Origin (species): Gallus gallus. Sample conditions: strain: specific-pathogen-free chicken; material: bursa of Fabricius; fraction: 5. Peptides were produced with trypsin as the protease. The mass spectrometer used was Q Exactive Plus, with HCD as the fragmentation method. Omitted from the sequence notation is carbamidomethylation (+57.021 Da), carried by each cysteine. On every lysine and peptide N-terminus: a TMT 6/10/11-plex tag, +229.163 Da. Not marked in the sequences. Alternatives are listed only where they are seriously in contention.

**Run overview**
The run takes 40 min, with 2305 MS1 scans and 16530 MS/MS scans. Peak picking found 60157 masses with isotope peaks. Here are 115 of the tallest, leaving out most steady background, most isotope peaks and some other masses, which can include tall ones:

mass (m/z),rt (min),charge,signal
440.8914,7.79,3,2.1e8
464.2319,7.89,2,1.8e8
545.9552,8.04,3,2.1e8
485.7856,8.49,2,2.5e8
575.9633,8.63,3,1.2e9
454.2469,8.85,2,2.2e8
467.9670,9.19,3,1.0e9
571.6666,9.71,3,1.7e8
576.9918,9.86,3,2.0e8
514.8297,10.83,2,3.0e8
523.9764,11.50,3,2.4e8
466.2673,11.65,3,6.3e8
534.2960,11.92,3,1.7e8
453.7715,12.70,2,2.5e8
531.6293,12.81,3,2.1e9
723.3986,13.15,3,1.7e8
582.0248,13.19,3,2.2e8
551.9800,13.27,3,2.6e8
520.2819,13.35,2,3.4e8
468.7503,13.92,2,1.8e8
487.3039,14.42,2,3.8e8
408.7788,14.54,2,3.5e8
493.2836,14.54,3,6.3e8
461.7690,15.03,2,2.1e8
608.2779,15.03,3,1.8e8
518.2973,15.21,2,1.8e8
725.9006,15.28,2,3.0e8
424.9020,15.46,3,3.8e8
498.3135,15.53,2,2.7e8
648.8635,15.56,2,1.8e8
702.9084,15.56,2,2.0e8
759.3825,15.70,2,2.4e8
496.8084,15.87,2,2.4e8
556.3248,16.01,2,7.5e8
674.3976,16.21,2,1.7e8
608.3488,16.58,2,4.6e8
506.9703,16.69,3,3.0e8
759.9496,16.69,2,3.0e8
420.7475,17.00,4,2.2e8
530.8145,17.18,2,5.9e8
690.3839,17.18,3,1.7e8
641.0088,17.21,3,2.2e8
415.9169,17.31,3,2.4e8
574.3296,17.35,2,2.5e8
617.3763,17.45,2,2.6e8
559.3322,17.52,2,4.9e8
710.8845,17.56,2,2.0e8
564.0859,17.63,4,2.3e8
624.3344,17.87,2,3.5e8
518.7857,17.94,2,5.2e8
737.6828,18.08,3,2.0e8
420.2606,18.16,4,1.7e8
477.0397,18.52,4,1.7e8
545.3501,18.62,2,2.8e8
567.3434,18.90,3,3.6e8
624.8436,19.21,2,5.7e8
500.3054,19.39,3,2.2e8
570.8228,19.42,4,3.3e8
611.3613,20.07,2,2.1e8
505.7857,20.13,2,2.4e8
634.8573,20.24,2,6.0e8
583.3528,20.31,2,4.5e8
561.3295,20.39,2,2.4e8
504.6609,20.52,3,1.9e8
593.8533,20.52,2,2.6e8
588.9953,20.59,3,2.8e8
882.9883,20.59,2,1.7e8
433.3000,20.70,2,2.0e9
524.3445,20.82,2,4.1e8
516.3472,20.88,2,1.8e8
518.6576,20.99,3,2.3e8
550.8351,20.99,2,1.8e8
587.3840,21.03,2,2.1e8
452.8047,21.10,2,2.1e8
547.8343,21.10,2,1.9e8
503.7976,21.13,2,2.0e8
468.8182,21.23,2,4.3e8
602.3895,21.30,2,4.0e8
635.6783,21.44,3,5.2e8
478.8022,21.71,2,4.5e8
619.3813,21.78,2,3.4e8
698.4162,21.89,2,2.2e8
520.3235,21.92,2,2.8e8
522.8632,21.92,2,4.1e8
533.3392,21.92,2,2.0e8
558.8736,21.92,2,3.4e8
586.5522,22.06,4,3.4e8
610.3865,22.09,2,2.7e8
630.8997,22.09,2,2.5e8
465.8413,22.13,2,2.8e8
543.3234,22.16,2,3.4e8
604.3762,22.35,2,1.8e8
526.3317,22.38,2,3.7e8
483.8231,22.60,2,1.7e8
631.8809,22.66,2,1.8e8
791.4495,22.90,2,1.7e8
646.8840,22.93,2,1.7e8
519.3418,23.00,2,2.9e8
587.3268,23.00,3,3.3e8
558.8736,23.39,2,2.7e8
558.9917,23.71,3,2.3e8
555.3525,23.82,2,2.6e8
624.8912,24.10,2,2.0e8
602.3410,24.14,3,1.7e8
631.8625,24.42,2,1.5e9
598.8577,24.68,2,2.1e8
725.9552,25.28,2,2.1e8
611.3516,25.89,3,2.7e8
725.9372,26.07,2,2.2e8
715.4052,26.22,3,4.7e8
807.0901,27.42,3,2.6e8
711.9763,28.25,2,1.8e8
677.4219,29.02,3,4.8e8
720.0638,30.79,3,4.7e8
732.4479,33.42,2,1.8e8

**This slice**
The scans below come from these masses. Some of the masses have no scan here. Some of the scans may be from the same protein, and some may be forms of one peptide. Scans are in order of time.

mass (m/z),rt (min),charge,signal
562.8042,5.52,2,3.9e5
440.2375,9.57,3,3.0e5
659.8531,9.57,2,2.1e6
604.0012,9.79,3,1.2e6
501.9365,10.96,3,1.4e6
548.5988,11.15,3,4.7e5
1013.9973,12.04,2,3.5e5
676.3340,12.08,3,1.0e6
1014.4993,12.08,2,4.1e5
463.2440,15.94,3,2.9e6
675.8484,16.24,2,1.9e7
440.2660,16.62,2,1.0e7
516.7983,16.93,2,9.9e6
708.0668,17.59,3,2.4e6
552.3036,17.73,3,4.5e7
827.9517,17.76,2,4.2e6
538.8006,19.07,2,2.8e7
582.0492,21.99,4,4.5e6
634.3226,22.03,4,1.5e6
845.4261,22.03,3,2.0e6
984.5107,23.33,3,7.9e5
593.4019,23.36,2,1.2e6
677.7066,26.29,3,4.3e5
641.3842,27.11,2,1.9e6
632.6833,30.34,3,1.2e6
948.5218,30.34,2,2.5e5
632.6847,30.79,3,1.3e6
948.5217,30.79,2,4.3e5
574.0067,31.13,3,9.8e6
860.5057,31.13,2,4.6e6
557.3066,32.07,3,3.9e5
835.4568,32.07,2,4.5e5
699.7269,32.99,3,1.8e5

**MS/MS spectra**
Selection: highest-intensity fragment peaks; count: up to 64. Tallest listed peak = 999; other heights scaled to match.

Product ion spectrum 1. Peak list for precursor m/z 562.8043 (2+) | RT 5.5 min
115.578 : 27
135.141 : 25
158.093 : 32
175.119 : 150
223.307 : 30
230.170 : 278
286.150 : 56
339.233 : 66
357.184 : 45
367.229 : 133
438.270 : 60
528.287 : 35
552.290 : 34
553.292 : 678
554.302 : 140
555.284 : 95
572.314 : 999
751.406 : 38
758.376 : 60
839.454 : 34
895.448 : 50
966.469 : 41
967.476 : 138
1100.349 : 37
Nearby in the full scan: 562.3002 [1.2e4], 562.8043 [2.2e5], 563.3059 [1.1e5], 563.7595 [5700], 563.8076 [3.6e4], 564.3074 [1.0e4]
Fragment matches: 572.31 [y5]; 553.29 [b3]; 230.17 [cleaved tag]; 175.12 [y1]; 554.30 [y5-H2O]; 367.23 [b1]; 555.28 [y5-NH3]; 339.23 [a1]; 438.27 [b2]; 758.38 [y7]; 286.15 [y2-NH3]; 357.18 [y3-NH3]; 751.41 [b5]; 158.09 [y1-NH3]
Peptide candidates:
1. HADPTAQR	very strong, 99%

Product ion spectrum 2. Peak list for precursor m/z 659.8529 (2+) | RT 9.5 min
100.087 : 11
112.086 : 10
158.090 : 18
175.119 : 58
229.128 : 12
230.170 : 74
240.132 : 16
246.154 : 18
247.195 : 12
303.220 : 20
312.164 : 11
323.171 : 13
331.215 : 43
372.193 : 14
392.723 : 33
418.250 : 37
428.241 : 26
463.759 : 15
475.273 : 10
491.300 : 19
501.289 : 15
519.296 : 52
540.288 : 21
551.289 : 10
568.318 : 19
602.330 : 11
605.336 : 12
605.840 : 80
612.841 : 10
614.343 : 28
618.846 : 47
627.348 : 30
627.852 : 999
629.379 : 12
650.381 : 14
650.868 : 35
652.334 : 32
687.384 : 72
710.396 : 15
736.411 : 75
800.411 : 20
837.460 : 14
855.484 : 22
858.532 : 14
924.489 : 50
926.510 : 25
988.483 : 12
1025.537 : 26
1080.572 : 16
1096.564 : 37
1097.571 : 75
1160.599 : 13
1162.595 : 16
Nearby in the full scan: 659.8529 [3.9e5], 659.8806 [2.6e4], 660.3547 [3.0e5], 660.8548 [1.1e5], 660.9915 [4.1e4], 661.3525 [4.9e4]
Fragment matches: 627.85 [precursor-CH4SO^2]; 736.41 [y8-CH4SO]; 230.17 [cleaved tag]; 687.38 [b5]; 175.12 [y1]; 519.30 [b3]; 924.49 [y10-CH4SO]; 331.22 [b1]; 418.25 [b2]; 926.51 [b8]; 855.48 [b7]; 303.22 [a1]; 800.41 [y8]; 568.32 [y6-CH4SO]; 491.30 [a3]; 246.15 [y2]; 158.09 [y1-NH3]; 501.29 [b3-H2O]; 837.46 [b7-H2O]; 988.48 [y10]; 229.13 [y2-NH3]; 112.09 [Imm-R-NH3]
Peptide candidates:
1. TSTPAPAAM[Oxidation]AR	very strong, 99%

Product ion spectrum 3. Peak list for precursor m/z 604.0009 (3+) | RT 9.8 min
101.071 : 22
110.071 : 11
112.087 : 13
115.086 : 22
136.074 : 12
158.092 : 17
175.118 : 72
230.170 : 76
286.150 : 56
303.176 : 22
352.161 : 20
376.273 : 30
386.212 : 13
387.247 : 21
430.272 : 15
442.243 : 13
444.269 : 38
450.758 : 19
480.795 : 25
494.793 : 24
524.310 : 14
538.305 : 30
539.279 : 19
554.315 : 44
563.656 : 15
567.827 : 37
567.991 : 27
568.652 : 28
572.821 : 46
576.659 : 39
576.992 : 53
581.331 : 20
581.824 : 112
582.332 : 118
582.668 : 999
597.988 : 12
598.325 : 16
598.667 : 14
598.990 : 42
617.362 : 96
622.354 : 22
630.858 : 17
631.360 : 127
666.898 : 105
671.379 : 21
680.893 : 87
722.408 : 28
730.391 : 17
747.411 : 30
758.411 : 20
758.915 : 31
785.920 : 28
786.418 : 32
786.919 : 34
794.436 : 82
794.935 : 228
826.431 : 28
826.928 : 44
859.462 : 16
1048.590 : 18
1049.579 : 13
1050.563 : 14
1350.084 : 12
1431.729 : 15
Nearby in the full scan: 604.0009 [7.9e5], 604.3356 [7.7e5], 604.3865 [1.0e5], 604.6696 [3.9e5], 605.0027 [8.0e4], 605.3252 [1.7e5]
Fragment matches: 582.67 [precursor-CH4SO^3]; 631.36 [b8^2]; 581.82 [b7^2]; 680.89 [b9^2]; 230.17 [cleaved tag]; 175.12 [y1]; 286.15 [y2-NH3]; 572.82 [b7-H2O^2]; 444.27 [b4^2]; 538.31 [b6^2]; 494.79 [b5^2]; 622.35 [b8-H2O^2]; 303.18 [y2]; 101.07 [Imm-Q]; 671.38 [y6-CH4SO]; 387.25 [b3^2]; 758.41 [y7-CH4SO]; 158.09 [y1-NH3]; 598.33 [precursor-NH3^3]; 859.46 [y8-CH4SO]; 112.09 [Imm-R-NH3]; 386.21 [y3-CH4SO]
Peptide candidates:
1. GKENTSSVVM[Oxidation]QR	very strong, 99%

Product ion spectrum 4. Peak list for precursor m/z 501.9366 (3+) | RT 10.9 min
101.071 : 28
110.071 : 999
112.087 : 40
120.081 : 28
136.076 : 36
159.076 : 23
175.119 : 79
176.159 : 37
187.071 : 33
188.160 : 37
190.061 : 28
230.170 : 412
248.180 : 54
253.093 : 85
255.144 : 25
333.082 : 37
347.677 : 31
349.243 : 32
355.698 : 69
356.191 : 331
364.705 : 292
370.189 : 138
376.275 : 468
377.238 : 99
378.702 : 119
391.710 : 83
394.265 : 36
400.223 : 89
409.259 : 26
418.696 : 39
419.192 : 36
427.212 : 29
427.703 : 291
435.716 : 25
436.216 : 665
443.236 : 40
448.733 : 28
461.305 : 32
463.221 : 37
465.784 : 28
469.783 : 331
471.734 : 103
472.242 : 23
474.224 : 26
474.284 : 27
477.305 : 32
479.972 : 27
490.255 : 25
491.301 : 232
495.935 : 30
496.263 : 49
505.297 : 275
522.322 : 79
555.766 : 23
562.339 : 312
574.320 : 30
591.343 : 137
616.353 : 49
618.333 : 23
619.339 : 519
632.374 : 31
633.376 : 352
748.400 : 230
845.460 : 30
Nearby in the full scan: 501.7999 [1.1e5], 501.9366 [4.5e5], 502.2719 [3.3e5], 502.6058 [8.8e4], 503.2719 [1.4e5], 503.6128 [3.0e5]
Fragment matches: 110.07 [Imm-H]; 436.22 [b5^2]; 619.34 [b3]; 376.28 [y1]; 230.17 [cleaved tag]; 633.38 [y4]; 562.34 [y3]; 427.70 [b5-NH3^2]; 505.30 [b2]; 491.30 [y2]; 748.40 [y5]; 370.19 [b4-NH3^2]; 591.34 [a3]; 378.70 [b4^2]; 471.73 [b6^2]; 377.24 [b1]; 253.09 [internal-HD]; 616.35 [y4-NH3]; 496.26 [precursor-NH3^3]; 443.24 [y6^2]; 463.22 [b6-NH3^2]; 187.07 [internal-DA]; 349.24 [a1]; 477.31 [a2]; 495.94 [precursor-H2O^3]; 427.21 [b5-H2O^2]; 101.07 [Imm-Q]; 120.08 [Imm-F]; 555.77 [b8-H2O^2]; 159.08 [internal-DA-CO]
Peptide candidates:
1. FQNHDAADK	very strong, 99%

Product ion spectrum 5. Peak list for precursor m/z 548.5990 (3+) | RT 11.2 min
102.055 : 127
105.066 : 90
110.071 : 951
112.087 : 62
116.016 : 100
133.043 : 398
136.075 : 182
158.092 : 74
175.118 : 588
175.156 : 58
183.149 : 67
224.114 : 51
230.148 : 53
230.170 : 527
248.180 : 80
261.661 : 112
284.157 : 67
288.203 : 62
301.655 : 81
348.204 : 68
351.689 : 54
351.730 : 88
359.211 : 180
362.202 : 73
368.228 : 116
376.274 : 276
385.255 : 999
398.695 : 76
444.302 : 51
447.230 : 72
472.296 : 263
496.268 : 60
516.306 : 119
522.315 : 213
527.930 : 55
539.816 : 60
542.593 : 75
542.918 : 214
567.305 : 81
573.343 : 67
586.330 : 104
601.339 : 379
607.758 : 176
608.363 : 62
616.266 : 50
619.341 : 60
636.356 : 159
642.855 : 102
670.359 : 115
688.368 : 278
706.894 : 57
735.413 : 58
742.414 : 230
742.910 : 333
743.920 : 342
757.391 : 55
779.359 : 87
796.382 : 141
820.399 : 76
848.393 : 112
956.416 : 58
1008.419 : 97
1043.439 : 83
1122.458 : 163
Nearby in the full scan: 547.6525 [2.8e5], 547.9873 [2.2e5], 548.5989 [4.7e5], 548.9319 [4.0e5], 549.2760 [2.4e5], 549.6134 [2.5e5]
Fragment matches: 385.26 [y3]; 110.07 [Imm-H]; 175.12 [y1]; 230.17 [cleaved tag]; 133.04 [Imm-C(cam)]; 601.34 [b3]; 688.37 [b4]; 472.30 [b2]; 542.92 [precursor-NH3^3]; 522.32 [y4]; 359.21 [b1]; 1122.46 [b7]; 636.36 [y5]; 796.38 [y6]; 102.06 [Imm-E]; 368.23 [y3-NH3]; 670.36 [b4-H2O]; 848.39 [b5]; 261.66 [y4^2]; 1008.42 [b6]; 779.36 [y6-NH3]; 1043.44 [y8]; 398.70 [y6^2]; 820.40 [a5]; 542.59 [precursor-H2O^3]; 158.09 [y1-NH3]; 348.20 [internal-HPL]; 573.34 [a3]; 288.20 [y2]; 112.09 [Imm-R-NH3]; 956.42 [y7]; 444.30 [a2]
Peptide candidates:
1. ELESCCNHPLR	very strong, 99%

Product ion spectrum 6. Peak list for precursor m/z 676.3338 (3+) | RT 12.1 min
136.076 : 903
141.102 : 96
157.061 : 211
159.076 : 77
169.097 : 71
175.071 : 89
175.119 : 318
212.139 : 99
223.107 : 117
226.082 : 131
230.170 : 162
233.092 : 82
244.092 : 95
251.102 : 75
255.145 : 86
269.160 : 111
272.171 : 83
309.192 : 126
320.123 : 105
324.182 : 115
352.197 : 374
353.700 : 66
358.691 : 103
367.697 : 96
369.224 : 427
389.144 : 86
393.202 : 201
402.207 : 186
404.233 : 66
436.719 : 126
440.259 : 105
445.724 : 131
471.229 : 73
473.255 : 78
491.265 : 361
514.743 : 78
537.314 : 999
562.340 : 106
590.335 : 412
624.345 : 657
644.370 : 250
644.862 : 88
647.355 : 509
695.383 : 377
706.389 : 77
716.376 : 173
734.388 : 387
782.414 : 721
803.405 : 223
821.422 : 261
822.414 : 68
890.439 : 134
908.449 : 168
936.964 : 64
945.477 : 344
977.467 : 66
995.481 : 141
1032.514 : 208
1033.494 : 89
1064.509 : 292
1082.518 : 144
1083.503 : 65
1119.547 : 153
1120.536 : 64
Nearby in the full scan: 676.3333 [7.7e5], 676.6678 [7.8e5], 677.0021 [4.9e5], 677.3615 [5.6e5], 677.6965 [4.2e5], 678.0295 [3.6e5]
Fragment matches: 537.31 [y5]; 136.08 [Imm-Y]; 782.41 [y8]; 624.35 [y6]; 647.36 [b5]; 369.22 [y3]; 590.34 [b4]; 734.39 [b6]; 695.38 [y7]; 352.20 [y3-NH3]; 491.27 [b3]; 945.48 [y9]; 175.12 [y1]; 1064.51 [b10-H2O]; 821.42 [b7]; 803.41 [b7-H2O]; 157.06 [internal-SS-H2O]; 1032.51 [y10]; 716.38 [b6-H2O]; 908.45 [b8]; 230.17 [cleaved tag]; 1119.55 [y11]; 1082.52 [b10]; 995.48 [b9]; 890.44 [b8-H2O]; 223.11 [internal-SY-CO]; 269.16 [y5^2]; 562.34 [a4]; 440.26 [y4]; 141.10 [internal-PA-CO]; 175.07 [internal-SS]; 255.15 [y2-NH3]; 272.17 [y2]; 233.09 [internal-SY-H2O]; 473.26 [b3-H2O]; 159.08 [internal-SA]; 706.39 [a6]; 251.10 [internal-SY]; 169.10 [internal-PA]; 404.23 [b2]; 977.47 [b9-H2O]
Peptide candidates:
1. SSSVGSSSSSYSASPAPPR	very strong, 99%

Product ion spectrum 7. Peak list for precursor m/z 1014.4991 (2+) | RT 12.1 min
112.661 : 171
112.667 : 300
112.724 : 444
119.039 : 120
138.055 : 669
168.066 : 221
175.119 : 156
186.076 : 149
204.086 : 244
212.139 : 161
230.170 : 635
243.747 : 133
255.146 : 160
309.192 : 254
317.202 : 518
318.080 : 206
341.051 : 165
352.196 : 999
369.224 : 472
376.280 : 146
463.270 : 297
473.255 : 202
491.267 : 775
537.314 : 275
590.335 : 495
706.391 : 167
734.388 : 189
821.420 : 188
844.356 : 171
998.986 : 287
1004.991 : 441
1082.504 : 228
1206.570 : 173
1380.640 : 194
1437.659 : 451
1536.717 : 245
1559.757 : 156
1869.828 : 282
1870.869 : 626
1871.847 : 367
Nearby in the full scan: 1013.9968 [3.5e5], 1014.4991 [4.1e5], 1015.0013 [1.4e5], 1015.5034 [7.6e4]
Fragment matches: 352.20 [y3-NH3]; 491.27 [b3]; 230.17 [cleaved tag]; 317.20 [b1]; 590.34 [b4]; 369.22 [y3]; 1437.66 [y15]; 1004.99 [precursor-H2O^2]; 463.27 [a3]; 537.31 [y5]; 1536.72 [y16]; 473.26 [b3-H2O]; 1380.64 [y14]; 734.39 [b6]; 821.42 [b7]; 1206.57 [y12]; 706.39 [a6]; 255.15 [y2-NH3]; 175.12 [y1]
Peptide candidates:
1. SSSVGSSSSSYSASPAPPR with an M+1 precursor	very strong, 99%

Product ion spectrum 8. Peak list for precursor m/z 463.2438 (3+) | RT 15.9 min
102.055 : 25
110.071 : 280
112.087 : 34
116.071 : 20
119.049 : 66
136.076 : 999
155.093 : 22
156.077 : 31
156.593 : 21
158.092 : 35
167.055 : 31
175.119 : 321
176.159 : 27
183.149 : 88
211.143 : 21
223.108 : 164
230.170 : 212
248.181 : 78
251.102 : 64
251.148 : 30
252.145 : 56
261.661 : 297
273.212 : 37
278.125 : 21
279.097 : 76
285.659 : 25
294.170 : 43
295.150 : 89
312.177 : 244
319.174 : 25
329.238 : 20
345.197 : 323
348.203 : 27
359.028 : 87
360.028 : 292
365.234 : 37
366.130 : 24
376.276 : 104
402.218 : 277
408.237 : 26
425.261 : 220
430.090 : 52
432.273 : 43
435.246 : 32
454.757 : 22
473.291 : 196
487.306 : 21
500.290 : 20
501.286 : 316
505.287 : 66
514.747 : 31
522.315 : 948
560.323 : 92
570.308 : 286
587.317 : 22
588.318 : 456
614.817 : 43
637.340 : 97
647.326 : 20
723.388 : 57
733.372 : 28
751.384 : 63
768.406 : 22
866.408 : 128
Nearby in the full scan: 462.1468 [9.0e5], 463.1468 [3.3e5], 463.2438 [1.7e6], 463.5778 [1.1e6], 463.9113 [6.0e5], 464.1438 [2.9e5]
Fragment matches: 136.08 [Imm-Y]; 522.32 [y4]; 588.32 [b4]; 345.20 [b1]; 175.12 [y1]; 501.29 [b3]; 261.66 [y4^2]; 570.31 [b4-H2O]; 110.07 [Imm-H]; 402.22 [b2]; 312.18 [y2]; 425.26 [y3]; 230.17 [cleaved tag]; 473.29 [a3]; 223.11 [internal-SY-CO]; 866.41 [b6]; 637.34 [y5]; 560.32 [a4]; 295.15 [y2-NH3]; 183.15 [internal-PL-CO]; 279.10 [internal-YD]; 505.29 [y4-NH3]; 251.10 [internal-SY]; 751.38 [b5]; 723.39 [a5]; 294.17 [y2-H2O]; 158.09 [y1-NH3]; 112.09 [Imm-R-NH3]; 251.15 [internal-LH]; 733.37 [b5-H2O]; 348.20 [internal-PLH]; 408.24 [y3-NH3]; 319.17 [y5^2]; 366.13 [internal-SYD]; 211.14 [internal-PL]; 156.59 [y2^2]
Peptide candidates:
1. N[Deamidated]GVSYDPLHR	very strong, 99%

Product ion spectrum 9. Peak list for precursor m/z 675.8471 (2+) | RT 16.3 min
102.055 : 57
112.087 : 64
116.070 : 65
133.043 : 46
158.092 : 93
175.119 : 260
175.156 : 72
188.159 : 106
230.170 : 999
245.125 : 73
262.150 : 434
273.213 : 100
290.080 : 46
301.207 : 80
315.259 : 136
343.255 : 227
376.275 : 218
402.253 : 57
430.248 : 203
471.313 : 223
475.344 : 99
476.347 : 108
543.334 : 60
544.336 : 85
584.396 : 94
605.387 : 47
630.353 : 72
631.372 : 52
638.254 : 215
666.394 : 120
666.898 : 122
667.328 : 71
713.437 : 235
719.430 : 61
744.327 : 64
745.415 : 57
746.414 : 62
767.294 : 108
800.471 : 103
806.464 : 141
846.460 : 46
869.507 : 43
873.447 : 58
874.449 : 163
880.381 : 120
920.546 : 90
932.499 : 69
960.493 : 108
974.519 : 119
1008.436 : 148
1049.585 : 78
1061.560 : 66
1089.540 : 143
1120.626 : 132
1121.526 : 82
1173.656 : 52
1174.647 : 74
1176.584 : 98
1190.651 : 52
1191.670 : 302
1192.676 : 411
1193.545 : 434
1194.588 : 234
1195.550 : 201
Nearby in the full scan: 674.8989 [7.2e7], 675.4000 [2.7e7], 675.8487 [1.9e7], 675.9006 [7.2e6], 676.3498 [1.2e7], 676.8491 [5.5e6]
Fragment matches: 230.17 [cleaved tag]; 262.15 [y2]; 175.12 [y1]; 713.44 [b4]; 343.26 [b1]; 471.31 [b2]; 638.25 [y5]; 1008.44 [y8]; 1089.54 [b7]; 315.26 [a1]; 880.38 [y7]; 960.49 [b6]; 767.29 [y6]; 800.47 [b5]; 1176.58 [b8]; 584.40 [b3]; 158.09 [y1-NH3]; 245.13 [y2-NH3]; 667.33 [precursor-NH3^2]; 932.50 [a6]; 112.09 [Imm-R-NH3]; 102.06 [Imm-E]; 133.04 [Imm-C(cam)]
Peptide candidates:
1. LQLESCESR	very strong, 99%

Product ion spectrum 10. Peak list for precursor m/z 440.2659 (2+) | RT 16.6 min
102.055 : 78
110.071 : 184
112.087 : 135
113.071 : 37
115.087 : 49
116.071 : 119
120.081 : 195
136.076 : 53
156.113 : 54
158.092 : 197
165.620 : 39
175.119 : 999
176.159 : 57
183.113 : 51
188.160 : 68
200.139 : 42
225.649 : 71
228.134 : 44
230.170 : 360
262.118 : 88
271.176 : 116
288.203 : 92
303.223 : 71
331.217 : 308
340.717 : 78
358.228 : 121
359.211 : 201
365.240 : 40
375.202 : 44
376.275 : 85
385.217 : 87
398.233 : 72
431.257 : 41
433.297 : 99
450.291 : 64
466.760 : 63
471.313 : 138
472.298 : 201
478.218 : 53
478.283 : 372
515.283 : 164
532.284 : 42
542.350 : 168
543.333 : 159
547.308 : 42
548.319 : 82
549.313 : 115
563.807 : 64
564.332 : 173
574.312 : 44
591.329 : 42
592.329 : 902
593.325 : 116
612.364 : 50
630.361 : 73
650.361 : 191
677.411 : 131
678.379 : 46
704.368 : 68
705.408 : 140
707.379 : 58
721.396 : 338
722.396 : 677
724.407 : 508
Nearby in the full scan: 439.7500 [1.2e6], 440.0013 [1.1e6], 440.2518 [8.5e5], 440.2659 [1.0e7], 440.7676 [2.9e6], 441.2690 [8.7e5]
Fragment matches: none
Peptide candidates: no peptide assigned

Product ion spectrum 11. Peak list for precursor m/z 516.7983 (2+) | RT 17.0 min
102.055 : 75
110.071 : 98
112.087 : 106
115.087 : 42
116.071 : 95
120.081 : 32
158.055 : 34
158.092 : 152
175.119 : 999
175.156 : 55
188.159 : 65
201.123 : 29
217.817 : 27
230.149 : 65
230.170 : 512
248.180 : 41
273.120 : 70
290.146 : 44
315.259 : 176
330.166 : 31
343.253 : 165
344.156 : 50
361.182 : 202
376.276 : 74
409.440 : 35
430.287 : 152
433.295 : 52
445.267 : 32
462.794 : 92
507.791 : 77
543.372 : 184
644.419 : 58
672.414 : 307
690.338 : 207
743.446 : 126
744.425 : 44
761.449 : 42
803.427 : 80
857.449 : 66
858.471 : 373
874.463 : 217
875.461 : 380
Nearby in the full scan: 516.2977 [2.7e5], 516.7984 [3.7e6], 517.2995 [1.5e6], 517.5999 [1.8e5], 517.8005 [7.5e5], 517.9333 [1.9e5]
Fragment matches: 175.12 [y1]; 230.17 [cleaved tag]; 858.47 [b6]; 672.41 [b4]; 690.34 [y6]; 361.18 [y3]; 543.37 [b3]; 315.26 [a1]; 343.25 [b1]; 430.29 [b2]; 158.09 [y1-NH3]; 743.45 [b5]; 112.09 [Imm-R-NH3]; 507.79 [precursor-H2O^2]; 102.06 [Imm-E]; 273.12 [y2-NH3]; 644.42 [a4]; 344.16 [y3-NH3]; 290.15 [y2]; 330.17 [internal-SLE]; 201.12 [internal-SL]
Peptide candidates:
1. ISLEADR	very strong, 98%

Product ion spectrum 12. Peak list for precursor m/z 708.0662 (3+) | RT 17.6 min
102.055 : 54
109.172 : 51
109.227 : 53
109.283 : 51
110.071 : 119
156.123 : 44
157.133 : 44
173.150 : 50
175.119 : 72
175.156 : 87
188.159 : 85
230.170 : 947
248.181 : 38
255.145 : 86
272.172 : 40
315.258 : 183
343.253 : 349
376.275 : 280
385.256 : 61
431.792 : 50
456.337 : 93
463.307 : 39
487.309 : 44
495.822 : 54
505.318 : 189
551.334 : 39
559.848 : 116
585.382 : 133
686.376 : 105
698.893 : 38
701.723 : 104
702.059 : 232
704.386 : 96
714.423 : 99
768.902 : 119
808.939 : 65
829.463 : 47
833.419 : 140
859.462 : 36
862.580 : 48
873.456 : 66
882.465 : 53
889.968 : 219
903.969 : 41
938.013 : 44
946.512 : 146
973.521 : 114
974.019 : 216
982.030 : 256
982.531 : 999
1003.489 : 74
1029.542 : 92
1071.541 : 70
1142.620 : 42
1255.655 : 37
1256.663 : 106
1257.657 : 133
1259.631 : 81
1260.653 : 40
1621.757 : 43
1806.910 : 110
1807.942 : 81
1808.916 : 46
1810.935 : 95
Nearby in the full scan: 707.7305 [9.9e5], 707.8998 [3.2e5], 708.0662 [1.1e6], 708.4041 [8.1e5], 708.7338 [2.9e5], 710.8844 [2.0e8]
Fragment matches: 230.17 [cleaved tag]; 343.25 [b1]; 376.28 [y1]; 702.06 [precursor-NH3^3]; 889.97 [y10^2]; 505.32 [y2]; 315.26 [a1]; 833.42 [y9^2]; 585.38 [b3]; 768.90 [y8^2]; 559.85 [y5^2]; 701.72 [precursor-H2O^3]; 714.42 [b4]; 704.39 [y7^2]; 456.34 [b2]; 1259.63 [b8]; 1003.49 [b6]; 873.46 [b10^2]; 808.94 [b9^2]; 495.82 [y4^2]; 102.06 [Imm-E]; 431.79 [y3^2]; 862.58 [y3]; 487.31 [y2-H2O]; 551.33 [y5-NH3^2]
Peptide candidates:
1. LLEECEQQKEK with an M+1 precursor	very strong, 99%

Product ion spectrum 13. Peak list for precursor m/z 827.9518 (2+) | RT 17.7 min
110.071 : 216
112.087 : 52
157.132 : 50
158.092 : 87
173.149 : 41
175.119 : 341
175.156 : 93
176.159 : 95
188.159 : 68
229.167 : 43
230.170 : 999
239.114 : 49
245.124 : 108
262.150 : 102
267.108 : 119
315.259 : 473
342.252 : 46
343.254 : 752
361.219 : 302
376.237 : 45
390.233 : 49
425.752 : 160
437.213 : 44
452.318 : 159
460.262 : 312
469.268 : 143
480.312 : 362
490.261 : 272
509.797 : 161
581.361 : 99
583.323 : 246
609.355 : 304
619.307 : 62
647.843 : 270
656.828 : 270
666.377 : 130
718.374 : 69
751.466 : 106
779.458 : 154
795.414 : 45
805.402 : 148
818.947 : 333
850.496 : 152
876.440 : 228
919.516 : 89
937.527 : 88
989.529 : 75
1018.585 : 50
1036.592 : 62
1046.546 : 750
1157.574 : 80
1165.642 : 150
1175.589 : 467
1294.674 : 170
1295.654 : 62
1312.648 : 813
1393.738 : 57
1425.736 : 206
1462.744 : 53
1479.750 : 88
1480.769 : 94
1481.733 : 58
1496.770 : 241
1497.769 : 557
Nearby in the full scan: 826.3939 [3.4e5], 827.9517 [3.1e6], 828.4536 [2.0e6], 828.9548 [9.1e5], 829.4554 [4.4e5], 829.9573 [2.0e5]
Fragment matches: 230.17 [cleaved tag]; 1312.65 [y12]; 343.25 [b1]; 1046.55 [y10]; 315.26 [a1]; 1175.59 [y11]; 480.31 [b2]; 175.12 [y1]; 818.95 [precursor-H2O^2]; 460.26 [b7-H2O^2]; 609.36 [b3]; 361.22 [y3]; 490.26 [y4]; 656.83 [y12^2]; 647.84 [b10^2]; 583.32 [b9^2]; 876.44 [y8]; 110.07 [Imm-H]; 1294.67 [b10]; 509.80 [b8-H2O^2]; 425.75 [b6^2]; 452.32 [a2]; 779.46 [b5]; 850.50 [b6]; 1165.64 [b9]; 805.40 [y7]; 469.27 [b7^2]; 666.38 [b4]; 267.11 [internal-HE]; 245.12 [y2-NH3]; 751.47 [a5]; 262.15 [y2]; 581.36 [a3]; 1480.77 [b12]; 919.52 [b7-H2O]; 937.53 [b7]; 158.09 [y1-NH3]; 1157.57 [y11-H2O]; 989.53 [y9]; 718.37 [y6]; 619.31 [y5]; 1036.59 [b8]; 1393.74 [b11]; 112.09 [Imm-R-NH3]; 1018.59 [b8-H2O]; 239.11 [internal-HE-CO]; 437.21 [internal-HEGL]
Peptide candidates:
1. LHEGLASVEEVSR	very strong, 99%

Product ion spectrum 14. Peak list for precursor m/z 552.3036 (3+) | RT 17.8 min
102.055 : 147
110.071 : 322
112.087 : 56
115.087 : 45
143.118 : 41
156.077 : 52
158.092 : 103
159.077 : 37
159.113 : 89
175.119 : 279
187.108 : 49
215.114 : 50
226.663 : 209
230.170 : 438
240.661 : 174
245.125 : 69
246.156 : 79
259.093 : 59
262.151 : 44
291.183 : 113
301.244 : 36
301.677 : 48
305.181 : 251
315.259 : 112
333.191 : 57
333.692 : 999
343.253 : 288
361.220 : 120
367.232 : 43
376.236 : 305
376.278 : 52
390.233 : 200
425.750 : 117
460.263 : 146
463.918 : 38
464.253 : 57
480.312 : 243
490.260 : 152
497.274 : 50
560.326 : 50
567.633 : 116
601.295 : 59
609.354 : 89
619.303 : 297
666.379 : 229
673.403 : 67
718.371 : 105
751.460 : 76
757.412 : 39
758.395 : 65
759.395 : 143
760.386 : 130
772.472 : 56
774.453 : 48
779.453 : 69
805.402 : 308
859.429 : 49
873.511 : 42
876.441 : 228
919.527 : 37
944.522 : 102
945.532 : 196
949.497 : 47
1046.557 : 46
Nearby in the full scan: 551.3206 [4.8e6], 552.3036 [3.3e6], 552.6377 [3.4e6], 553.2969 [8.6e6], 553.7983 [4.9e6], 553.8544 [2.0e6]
The same neutral mass as scan 13, in a different charge state and at about the same time. The peaks in common include scan 13's y1, y2, y3, y4, y5, y6, y7 and y8.
Fragment matches: 333.69 [b4^2]; 230.17 [cleaved tag]; 110.07 [Imm-H]; 805.40 [y7]; 619.30 [y5]; 343.25 [b1]; 175.12 [y1]; 305.18 [b3^2]; 480.31 [b2]; 666.38 [b4]; 876.44 [y8]; 390.23 [b5^2]; 240.66 [b2^2]; 490.26 [y4]; 102.06 [Imm-E]; 460.26 [b7-H2O^2]; 361.22 [y3]; 425.75 [b6^2]; 315.26 [a1]; 718.37 [y6]; 158.09 [y1-NH3]; 609.35 [b3]; 159.11 [internal-SV-CO]; 751.46 [a5]; 779.45 [b5]; 245.13 [y2-NH3]; 601.30 [y5-H2O]; 259.09 [internal-EE]; 112.09 [Imm-R-NH3]; 187.11 [internal-SV]; 262.15 [y2]; 159.08 [internal-AS]
Peptide candidates:
1. LHEGLASVEEVSR	very strong, 99%

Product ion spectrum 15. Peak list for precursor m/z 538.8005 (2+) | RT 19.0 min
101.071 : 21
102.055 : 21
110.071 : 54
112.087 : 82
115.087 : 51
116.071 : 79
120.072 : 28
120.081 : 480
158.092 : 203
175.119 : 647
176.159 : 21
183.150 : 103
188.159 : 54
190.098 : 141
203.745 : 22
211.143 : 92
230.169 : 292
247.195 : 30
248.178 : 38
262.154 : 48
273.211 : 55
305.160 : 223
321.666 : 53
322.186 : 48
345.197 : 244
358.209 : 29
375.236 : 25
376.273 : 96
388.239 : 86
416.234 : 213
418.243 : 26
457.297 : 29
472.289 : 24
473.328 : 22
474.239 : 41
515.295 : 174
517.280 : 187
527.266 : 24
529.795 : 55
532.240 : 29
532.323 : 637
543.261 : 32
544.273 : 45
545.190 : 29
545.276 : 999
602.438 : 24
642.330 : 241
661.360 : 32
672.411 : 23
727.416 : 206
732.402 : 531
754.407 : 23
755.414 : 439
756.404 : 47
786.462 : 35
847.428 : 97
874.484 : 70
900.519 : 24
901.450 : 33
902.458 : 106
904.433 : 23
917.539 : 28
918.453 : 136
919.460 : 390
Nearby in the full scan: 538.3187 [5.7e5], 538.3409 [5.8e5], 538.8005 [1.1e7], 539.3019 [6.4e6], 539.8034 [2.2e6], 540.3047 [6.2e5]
Fragment matches: 545.28 [b3]; 175.12 [y1]; 532.32 [y4]; 732.40 [y6]; 120.08 [Imm-F]; 755.41 [b5]; 230.17 [cleaved tag]; 345.20 [b1]; 642.33 [b4]; 305.16 [y2-NH3]; 416.23 [b2]; 727.42 [a5]; 158.09 [y1-NH3]; 517.28 [a3]; 515.30 [y4-NH3]; 183.15 [internal-PL-CO]; 211.14 [internal-PL]; 388.24 [a2]; 112.09 [Imm-R-NH3]; 529.80 [precursor-H2O^2]; 322.19 [y2]; 661.36 [y5]; 358.21 [internal-PLF]; 418.24 [y3-NH3]; 527.27 [b3-H2O]; 102.06 [Imm-E]
Peptide candidates:
1. DAEPLFR	very strong, 99%

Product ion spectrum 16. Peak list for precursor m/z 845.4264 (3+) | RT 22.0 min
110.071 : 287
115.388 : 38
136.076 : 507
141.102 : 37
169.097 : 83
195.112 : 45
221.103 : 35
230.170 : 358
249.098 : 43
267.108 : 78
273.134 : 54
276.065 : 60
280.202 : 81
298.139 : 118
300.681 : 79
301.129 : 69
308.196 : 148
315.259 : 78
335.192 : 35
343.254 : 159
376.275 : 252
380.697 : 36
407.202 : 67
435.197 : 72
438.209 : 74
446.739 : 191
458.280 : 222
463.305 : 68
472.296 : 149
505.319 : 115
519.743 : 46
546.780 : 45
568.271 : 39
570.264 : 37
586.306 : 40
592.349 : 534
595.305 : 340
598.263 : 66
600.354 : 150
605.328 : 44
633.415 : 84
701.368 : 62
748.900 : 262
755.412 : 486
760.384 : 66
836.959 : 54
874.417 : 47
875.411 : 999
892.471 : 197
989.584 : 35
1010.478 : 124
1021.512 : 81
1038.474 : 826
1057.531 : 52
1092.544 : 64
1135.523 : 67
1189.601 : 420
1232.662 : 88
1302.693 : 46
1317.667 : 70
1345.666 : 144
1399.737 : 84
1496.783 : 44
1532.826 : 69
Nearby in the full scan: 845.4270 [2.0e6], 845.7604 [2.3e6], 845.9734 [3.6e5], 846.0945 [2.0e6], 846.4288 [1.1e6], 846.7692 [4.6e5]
Fragment matches: 875.41 [b5]; 1038.47 [b6]; 592.35 [y3]; 136.08 [Imm-Y]; 755.41 [y4]; 1189.60 [y8]; 230.17 [cleaved tag]; 595.31 [y8^2]; 110.07 [Imm-H]; 748.90 [y11^2]; 376.28 [y1]; 892.47 [y5]; 446.74 [y5^2]; 343.25 [b1]; 600.35 [b3]; 472.30 [b2]; 308.20 [internal-PPL]; 1345.67 [b9]; 1010.48 [a6]; 298.14 [internal-PAE]; 505.32 [y2]; 1399.74 [y10]; 169.10 [internal-PA]; 1021.51 [y6]; 267.11 [internal-EH]; 315.26 [a1]; 435.20 [internal-PAEH]; 1317.67 [a9]; 301.13 [internal-HY]; 1135.52 [b7]; 760.38 [b4]; 598.26 [internal-PAEHY]; 1092.54 [y7]; 276.07 [internal-CD]; 273.13 [internal-HY-CO]; 1302.69 [y9]; 195.11 [internal-PP]; 546.78 [y7^2]; 605.33 [internal-PPLPAE]; 1496.78 [y11]; 249.10 [internal-EH-H2O]; 586.31 [y8-H2O^2]; 141.10 [internal-PA-CO]
Peptide candidates:
1. IEQCDYPPLPAEHYSEK	very strong, 99%

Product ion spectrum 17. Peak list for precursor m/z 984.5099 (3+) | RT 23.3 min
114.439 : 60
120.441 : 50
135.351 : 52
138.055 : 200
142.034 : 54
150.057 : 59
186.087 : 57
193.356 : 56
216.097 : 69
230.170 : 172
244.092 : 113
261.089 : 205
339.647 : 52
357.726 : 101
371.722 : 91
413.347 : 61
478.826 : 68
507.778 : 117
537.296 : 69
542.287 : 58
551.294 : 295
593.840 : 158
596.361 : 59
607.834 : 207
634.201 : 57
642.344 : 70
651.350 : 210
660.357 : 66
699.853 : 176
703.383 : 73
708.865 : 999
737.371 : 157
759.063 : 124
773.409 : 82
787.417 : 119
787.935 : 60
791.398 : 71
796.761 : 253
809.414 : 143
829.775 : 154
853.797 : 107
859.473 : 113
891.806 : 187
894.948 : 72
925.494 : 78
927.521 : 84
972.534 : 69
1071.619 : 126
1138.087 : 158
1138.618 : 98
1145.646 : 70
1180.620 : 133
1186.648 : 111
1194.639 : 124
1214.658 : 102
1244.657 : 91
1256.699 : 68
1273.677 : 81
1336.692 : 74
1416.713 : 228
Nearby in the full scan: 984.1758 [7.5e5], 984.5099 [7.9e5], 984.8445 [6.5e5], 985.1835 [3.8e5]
Fragment matches: 708.87 [b11^2]; 551.29 [b8^2]; 1416.71 [b11]; 651.35 [b10^2]; 607.83 [b9^2]; 261.09 [y2-H2O]; 699.85 [b11-H2O^2]; 230.17 [cleaved tag]; 1138.09 [b17^2]; 737.37 [b12^2]; 1194.64 [b18^2]; 507.78 [b7^2]; 244.09 [internal-NE]; 1214.66 [b9]; 371.72 [b4^2]; 927.52 [b6]; 1336.69 [b21^2]; 703.38 [internal-TDKE]; 894.95 [b15^2]; 642.34 [b10-H2O^2]; 216.10 [internal-QS]; 150.06 [y1]; 596.36 [b3-NH3]; 542.29 [b8-H2O^2]; 186.09 [internal-GQ]
Peptide candidates:
1. RLNEGQSSLSN[Deamidated]GVTDKELVANEM with an M+1 precursor	moderate, 75%

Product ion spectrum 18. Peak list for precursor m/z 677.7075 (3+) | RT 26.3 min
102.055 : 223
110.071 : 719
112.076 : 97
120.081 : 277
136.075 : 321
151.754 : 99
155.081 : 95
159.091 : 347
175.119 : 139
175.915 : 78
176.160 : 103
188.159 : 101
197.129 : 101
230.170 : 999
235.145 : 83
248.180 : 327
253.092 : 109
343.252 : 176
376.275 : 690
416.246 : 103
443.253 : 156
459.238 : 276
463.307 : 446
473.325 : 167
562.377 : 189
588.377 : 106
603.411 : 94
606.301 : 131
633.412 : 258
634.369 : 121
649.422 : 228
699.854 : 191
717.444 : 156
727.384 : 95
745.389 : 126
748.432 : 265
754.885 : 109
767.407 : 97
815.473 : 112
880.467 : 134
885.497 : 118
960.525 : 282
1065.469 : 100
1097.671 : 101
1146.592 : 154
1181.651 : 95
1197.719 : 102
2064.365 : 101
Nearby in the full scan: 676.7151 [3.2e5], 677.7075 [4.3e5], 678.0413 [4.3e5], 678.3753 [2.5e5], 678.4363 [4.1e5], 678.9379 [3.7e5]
Fragment matches: 230.17 [cleaved tag]; 110.07 [Imm-H]; 376.28 [y1]; 463.31 [y2]; 159.09 [Imm-W]; 960.53 [b6]; 120.08 [Imm-F]; 748.43 [y5]; 633.41 [y4]; 102.06 [Imm-E]; 699.85 [b9^2]; 562.38 [y3]; 343.25 [b1]; 443.25 [y6^2]; 717.44 [b4]; 1146.59 [b7]; 885.50 [y6]; 253.09 [internal-HD]; 603.41 [b3]
Peptide candidates:
1. IFINNEWHDAVSK	very strong, 99%

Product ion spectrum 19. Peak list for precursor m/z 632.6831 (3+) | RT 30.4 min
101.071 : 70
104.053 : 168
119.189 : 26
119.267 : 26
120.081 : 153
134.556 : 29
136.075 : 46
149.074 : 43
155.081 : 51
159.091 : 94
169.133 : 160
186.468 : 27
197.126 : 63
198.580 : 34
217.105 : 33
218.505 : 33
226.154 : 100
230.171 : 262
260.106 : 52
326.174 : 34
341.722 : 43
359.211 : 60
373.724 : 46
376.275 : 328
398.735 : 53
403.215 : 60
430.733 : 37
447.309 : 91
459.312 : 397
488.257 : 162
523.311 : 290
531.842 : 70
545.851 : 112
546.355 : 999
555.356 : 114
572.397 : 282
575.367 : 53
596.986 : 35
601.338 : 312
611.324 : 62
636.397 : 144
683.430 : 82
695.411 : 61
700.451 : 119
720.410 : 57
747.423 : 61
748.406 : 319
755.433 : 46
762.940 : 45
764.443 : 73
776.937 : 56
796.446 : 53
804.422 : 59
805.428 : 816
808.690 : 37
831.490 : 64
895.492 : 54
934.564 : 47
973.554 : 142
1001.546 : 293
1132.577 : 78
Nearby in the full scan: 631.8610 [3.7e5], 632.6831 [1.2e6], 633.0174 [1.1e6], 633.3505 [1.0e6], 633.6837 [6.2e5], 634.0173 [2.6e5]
Fragment matches: 805.43 [b5]; 459.31 [y2-CH4SO]; 376.28 [y1]; 748.41 [b4]; 601.34 [b3]; 1001.55 [b7]; 523.31 [y2]; 572.40 [y3-CH4SO]; 230.17 [cleaved tag]; 104.05 [Imm-M]; 488.26 [b2]; 169.13 [internal-PV-CO]; 120.08 [Imm-F]; 636.40 [y3]; 973.55 [a7]; 700.45 [y4-CH4SO]; 1132.58 [b8]; 764.44 [y4]; 101.07 [Imm-Q]; 831.49 [y5-CH4SO]; 197.13 [internal-PV]; 747.42 [y4-NH3]; 359.21 [b1]; 720.41 [a4]; 895.49 [y5]; 260.11 [internal-MQ]; 155.08 [internal-GP]
Peptide candidates:
1. EEIFGPVMQIM[Oxidation]K	very strong, 99%

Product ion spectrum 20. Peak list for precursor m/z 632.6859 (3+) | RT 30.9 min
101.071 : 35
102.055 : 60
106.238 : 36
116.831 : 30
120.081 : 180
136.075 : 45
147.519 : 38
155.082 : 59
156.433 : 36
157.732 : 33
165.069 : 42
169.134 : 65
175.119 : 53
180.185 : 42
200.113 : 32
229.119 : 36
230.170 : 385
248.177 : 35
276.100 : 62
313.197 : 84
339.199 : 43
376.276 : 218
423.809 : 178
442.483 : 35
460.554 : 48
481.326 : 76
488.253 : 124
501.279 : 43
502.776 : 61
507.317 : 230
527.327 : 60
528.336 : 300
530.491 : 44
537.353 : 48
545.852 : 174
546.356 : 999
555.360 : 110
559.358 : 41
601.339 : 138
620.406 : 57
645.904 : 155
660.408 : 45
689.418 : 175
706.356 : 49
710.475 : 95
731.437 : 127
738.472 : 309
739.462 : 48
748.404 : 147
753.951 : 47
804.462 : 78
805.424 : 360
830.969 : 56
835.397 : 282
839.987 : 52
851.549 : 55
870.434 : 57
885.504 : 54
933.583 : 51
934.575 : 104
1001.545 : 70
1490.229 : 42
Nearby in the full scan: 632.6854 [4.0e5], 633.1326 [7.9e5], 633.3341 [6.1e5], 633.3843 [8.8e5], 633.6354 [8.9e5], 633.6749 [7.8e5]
The same precursor as scan 19. A modification may sit on another residue here, which would move the fragments between the two sites. The peaks in common include scan 19's b2, b3, b4, b5, b7 and y1.
Fragment matches: 230.17 [cleaved tag]; 805.42 [b5]; 507.32 [y2]; 376.28 [y1]; 120.08 [Imm-F]; 748.40 [b4]; 601.34 [b3]; 731.44 [y4-NH3]; 488.25 [b2]; 1001.55 [b7]; 102.06 [Imm-E]; 620.41 [y3]; 101.07 [Imm-Q]
Peptide candidates:
1. EEIFGPVM[Oxidation]QIMK	very strong, 99%

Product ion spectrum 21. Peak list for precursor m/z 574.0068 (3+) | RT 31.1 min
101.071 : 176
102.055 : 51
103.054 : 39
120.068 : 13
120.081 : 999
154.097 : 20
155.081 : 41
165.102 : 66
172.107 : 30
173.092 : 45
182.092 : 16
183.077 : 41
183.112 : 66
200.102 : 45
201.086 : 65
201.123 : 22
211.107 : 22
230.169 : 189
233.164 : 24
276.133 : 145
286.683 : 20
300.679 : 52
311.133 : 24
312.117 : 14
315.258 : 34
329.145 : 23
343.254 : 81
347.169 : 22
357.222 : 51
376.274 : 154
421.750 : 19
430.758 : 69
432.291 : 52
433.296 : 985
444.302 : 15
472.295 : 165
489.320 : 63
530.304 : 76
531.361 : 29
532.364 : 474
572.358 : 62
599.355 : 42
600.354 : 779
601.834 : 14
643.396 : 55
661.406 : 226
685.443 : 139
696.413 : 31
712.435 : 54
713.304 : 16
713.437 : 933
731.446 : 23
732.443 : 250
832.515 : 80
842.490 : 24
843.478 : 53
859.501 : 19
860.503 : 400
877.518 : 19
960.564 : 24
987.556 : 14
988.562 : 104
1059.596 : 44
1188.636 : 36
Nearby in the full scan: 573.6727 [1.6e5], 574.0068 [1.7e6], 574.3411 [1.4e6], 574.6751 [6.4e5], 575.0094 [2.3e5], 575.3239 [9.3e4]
Fragment matches: 120.08 [Imm-F]; 433.30 [y2]; 713.44 [b4]; 600.35 [b3]; 532.36 [y3]; 860.50 [b5]; 732.44 [y5]; 661.41 [y4]; 230.17 [cleaved tag]; 101.07 [Imm-Q]; 472.30 [b2]; 376.27 [y1]; 276.13 [internal-FQ]; 685.44 [a4]; 988.56 [b6]; 343.25 [b1]; 832.52 [a5]; 430.76 [y6^2]; 201.09 [internal-AE]; 572.36 [a3]; 643.40 [y4-H2O]; 843.48 [b5-NH3]; 102.06 [Imm-E]; 200.10 [internal-QA]; 173.09 [internal-AE-CO]; 1059.60 [b7]; 183.08 [internal-AE-H2O]; 1188.64 [b8]; 315.26 [a1]; 696.41 [b4-NH3]; 172.11 [internal-QA-CO]; 311.13 [internal-QAE-H2O]; 842.49 [b5-H2O]; 960.56 [a6]; 329.15 [internal-QAE]; 347.17 [internal-FQA]; 421.75 [y6-H2O^2]; 444.30 [a2]
Peptide candidates:
1. LEQLFQAEVGK	very strong, 99%

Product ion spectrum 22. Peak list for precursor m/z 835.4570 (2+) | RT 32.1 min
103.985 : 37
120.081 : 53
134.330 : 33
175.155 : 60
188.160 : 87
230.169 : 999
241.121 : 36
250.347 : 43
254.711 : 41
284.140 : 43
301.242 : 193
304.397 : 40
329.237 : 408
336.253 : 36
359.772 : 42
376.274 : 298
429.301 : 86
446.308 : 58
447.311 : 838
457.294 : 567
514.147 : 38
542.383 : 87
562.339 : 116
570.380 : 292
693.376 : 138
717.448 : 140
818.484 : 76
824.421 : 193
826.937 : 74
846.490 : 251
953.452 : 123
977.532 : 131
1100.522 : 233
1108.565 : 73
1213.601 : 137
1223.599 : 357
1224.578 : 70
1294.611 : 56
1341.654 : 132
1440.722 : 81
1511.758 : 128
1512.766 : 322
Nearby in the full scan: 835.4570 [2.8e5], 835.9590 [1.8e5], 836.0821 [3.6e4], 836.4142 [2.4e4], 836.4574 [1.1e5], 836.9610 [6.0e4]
Fragment matches: 230.17 [cleaved tag]; 447.31 [y2]; 457.29 [b2]; 329.24 [b1]; 1223.60 [b8]; 376.27 [y1]; 570.38 [b3]; 846.49 [b5]; 1100.52 [y7]; 824.42 [y5]; 301.24 [a1]; 717.45 [b4]; 693.38 [y4]; 1213.60 [y8]; 1341.65 [y9]; 977.53 [b6]; 953.45 [y6]; 562.34 [y3]; 542.38 [a3]; 429.30 [a2]; 826.94 [precursor-NH3^2]; 1108.57 [b7]; 120.08 [Imm-F]
Peptide candidates:
1. VQIFEMMDAK	very strong, 99%

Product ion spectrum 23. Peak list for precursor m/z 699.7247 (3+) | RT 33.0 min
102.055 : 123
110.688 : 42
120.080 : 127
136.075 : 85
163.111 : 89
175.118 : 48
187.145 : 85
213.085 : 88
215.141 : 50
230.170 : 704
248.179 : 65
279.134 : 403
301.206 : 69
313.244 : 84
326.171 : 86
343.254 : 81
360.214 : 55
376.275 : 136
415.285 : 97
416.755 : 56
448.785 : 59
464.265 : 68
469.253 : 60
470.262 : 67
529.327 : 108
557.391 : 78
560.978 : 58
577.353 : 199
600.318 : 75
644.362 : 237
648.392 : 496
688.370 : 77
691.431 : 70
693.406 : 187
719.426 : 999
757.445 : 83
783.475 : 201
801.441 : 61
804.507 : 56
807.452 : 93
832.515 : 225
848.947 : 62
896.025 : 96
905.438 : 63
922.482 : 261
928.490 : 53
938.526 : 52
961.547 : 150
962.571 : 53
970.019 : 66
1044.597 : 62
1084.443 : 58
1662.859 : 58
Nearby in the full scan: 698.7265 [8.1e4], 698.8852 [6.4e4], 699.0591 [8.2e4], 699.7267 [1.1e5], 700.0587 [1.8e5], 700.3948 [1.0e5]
Fragment matches: 719.43 [b5]; 230.17 [cleaved tag]; 648.39 [b4]; 279.13 [y2]; 922.48 [y6]; 832.52 [b6]; 577.35 [b3]; 693.41 [y4]; 961.55 [b7]; 102.06 [Imm-E]; 529.33 [internal-NGK]; 415.29 [internal-GK]; 807.45 [y5]; 136.08 [Imm-Y]; 691.43 [a5]; 301.21 [b1]; 464.27 [b2]; 1044.60 [b8-H2O]
Peptide candidates:
1. AYLAALETLDNGKPY	very strong, 99%

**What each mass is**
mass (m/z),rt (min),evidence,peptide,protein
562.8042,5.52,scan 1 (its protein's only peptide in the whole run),HADPTAQR,SEPTIN9 (rests on one peptide)
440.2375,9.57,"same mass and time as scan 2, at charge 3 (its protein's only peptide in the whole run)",TSTPAPAAM[Oxidation]AR,NUP214 (rests on one peptide)
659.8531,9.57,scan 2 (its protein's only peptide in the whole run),TSTPAPAAM[Oxidation]AR,NUP214 (rests on one peptide)
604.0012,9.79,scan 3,GKENTSSVVM[Oxidation]QR,CCAAT/enhancer-binding protein zeta (Q5ZIQ7)
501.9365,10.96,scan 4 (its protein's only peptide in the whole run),FQNHDAADK,HNRNPA0 (rests on one peptide)
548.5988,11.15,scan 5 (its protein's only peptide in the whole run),ELESCCNHPLR,PLEKHG4 (rests on one peptide)
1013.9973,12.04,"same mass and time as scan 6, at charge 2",SSSVGSSSSSYSASPAPPR,Desmoplakin spectrin-like domain-containing protein (A0A8V0Y0I0)
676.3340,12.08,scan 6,SSSVGSSSSSYSASPAPPR,Desmoplakin spectrin-like domain-containing protein (A0A8V0Y0I0)
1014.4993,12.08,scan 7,SSSVGSSSSSYSASPAPPR with an M+1 precursor,Desmoplakin spectrin-like domain-containing protein (A0A8V0Y0I0)
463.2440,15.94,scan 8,N[Deamidated]GVSYDPLHR,CCAAT/enhancer-binding protein zeta (Q5ZIQ7)
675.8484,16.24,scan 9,LQLESCESR,Desmoplakin spectrin-like domain-containing protein (A0A8V0Y0I0)
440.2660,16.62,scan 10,unlabelled,-
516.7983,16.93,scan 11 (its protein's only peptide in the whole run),ISLEADR,FAF1 (rests on one peptide)
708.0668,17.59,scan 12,LLEECEQQKEK with an M+1 precursor,Desmoplakin spectrin-like domain-containing protein (A0A8V0Y0I0)
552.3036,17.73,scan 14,LHEGLASVEEVSR,Desmoplakin spectrin-like domain-containing protein (A0A8V0Y0I0)
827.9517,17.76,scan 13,LHEGLASVEEVSR,Desmoplakin spectrin-like domain-containing protein (A0A8V0Y0I0)
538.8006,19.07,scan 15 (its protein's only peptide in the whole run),DAEPLFR,INPP1 (rests on one peptide)
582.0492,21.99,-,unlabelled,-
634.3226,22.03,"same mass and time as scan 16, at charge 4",IEQCDYPPLPAEHYSEK,NEK6
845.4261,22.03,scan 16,IEQCDYPPLPAEHYSEK,NEK6
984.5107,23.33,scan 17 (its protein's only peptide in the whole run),RLNEGQSSLSN[Deamidated]GVTDKELVANEM with an M+1 precursor (uncertain),"SEPTIN9, if the peptide is right (rests on one peptide)"
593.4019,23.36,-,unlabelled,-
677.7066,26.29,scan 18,IFINNEWHDAVSK,ALDH2
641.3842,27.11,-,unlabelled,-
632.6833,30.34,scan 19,EEIFGPVMQIM[Oxidation]K,ALDH2
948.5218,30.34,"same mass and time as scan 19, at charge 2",EEIFGPVMQIM[Oxidation]K,ALDH2
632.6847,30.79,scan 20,EEIFGPVM[Oxidation]QIMK,ALDH2
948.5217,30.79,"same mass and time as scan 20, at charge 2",EEIFGPVM[Oxidation]QIMK,ALDH2
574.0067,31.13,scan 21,LEQLFQAEVGK,Desmoplakin spectrin-like domain-containing protein (A0A8V0Y0I0)
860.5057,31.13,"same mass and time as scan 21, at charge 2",LEQLFQAEVGK,Desmoplakin spectrin-like domain-containing protein (A0A8V0Y0I0)
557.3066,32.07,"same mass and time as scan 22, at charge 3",VQIFEMMDAK,NEK6
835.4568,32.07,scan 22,VQIFEMMDAK,NEK6
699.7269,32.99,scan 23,AYLAALETLDNGKPY,ALDH2

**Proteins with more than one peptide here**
- Scans 3 and 8: 2 peptides of CCAAT/enhancer-binding protein zeta (RCJMB04_24e3, Q5ZIQ7). These scans cover residues 708-717 and 785-796 of its 1076 residues.
- Scans 6, 7, 9, 12, 13, 14 and 21: 5 peptides of Desmoplakin spectrin-like domain-containing protein (LOC107050955, A0A8V0Y0I0). These scans cover residues 177-185, 436-446, 569-579, 1963-1975 and 2299-2317 of its 2615 residues.
- Scans 16 and 22: 2 peptides of NEK6-subfamily protein kinase (NEK6, A0A8V1AM83). These scans cover residues 122-131 and 307-323 of its 359 residues.
- Scans 18, 19, 20 and 23: 3 peptides of aldehyde dehydrogenase (NAD(+)) (ALDH2, A0A8V1ABW8). These scans cover residues 107-119, 185-199 and 483-494 of its 585 residues.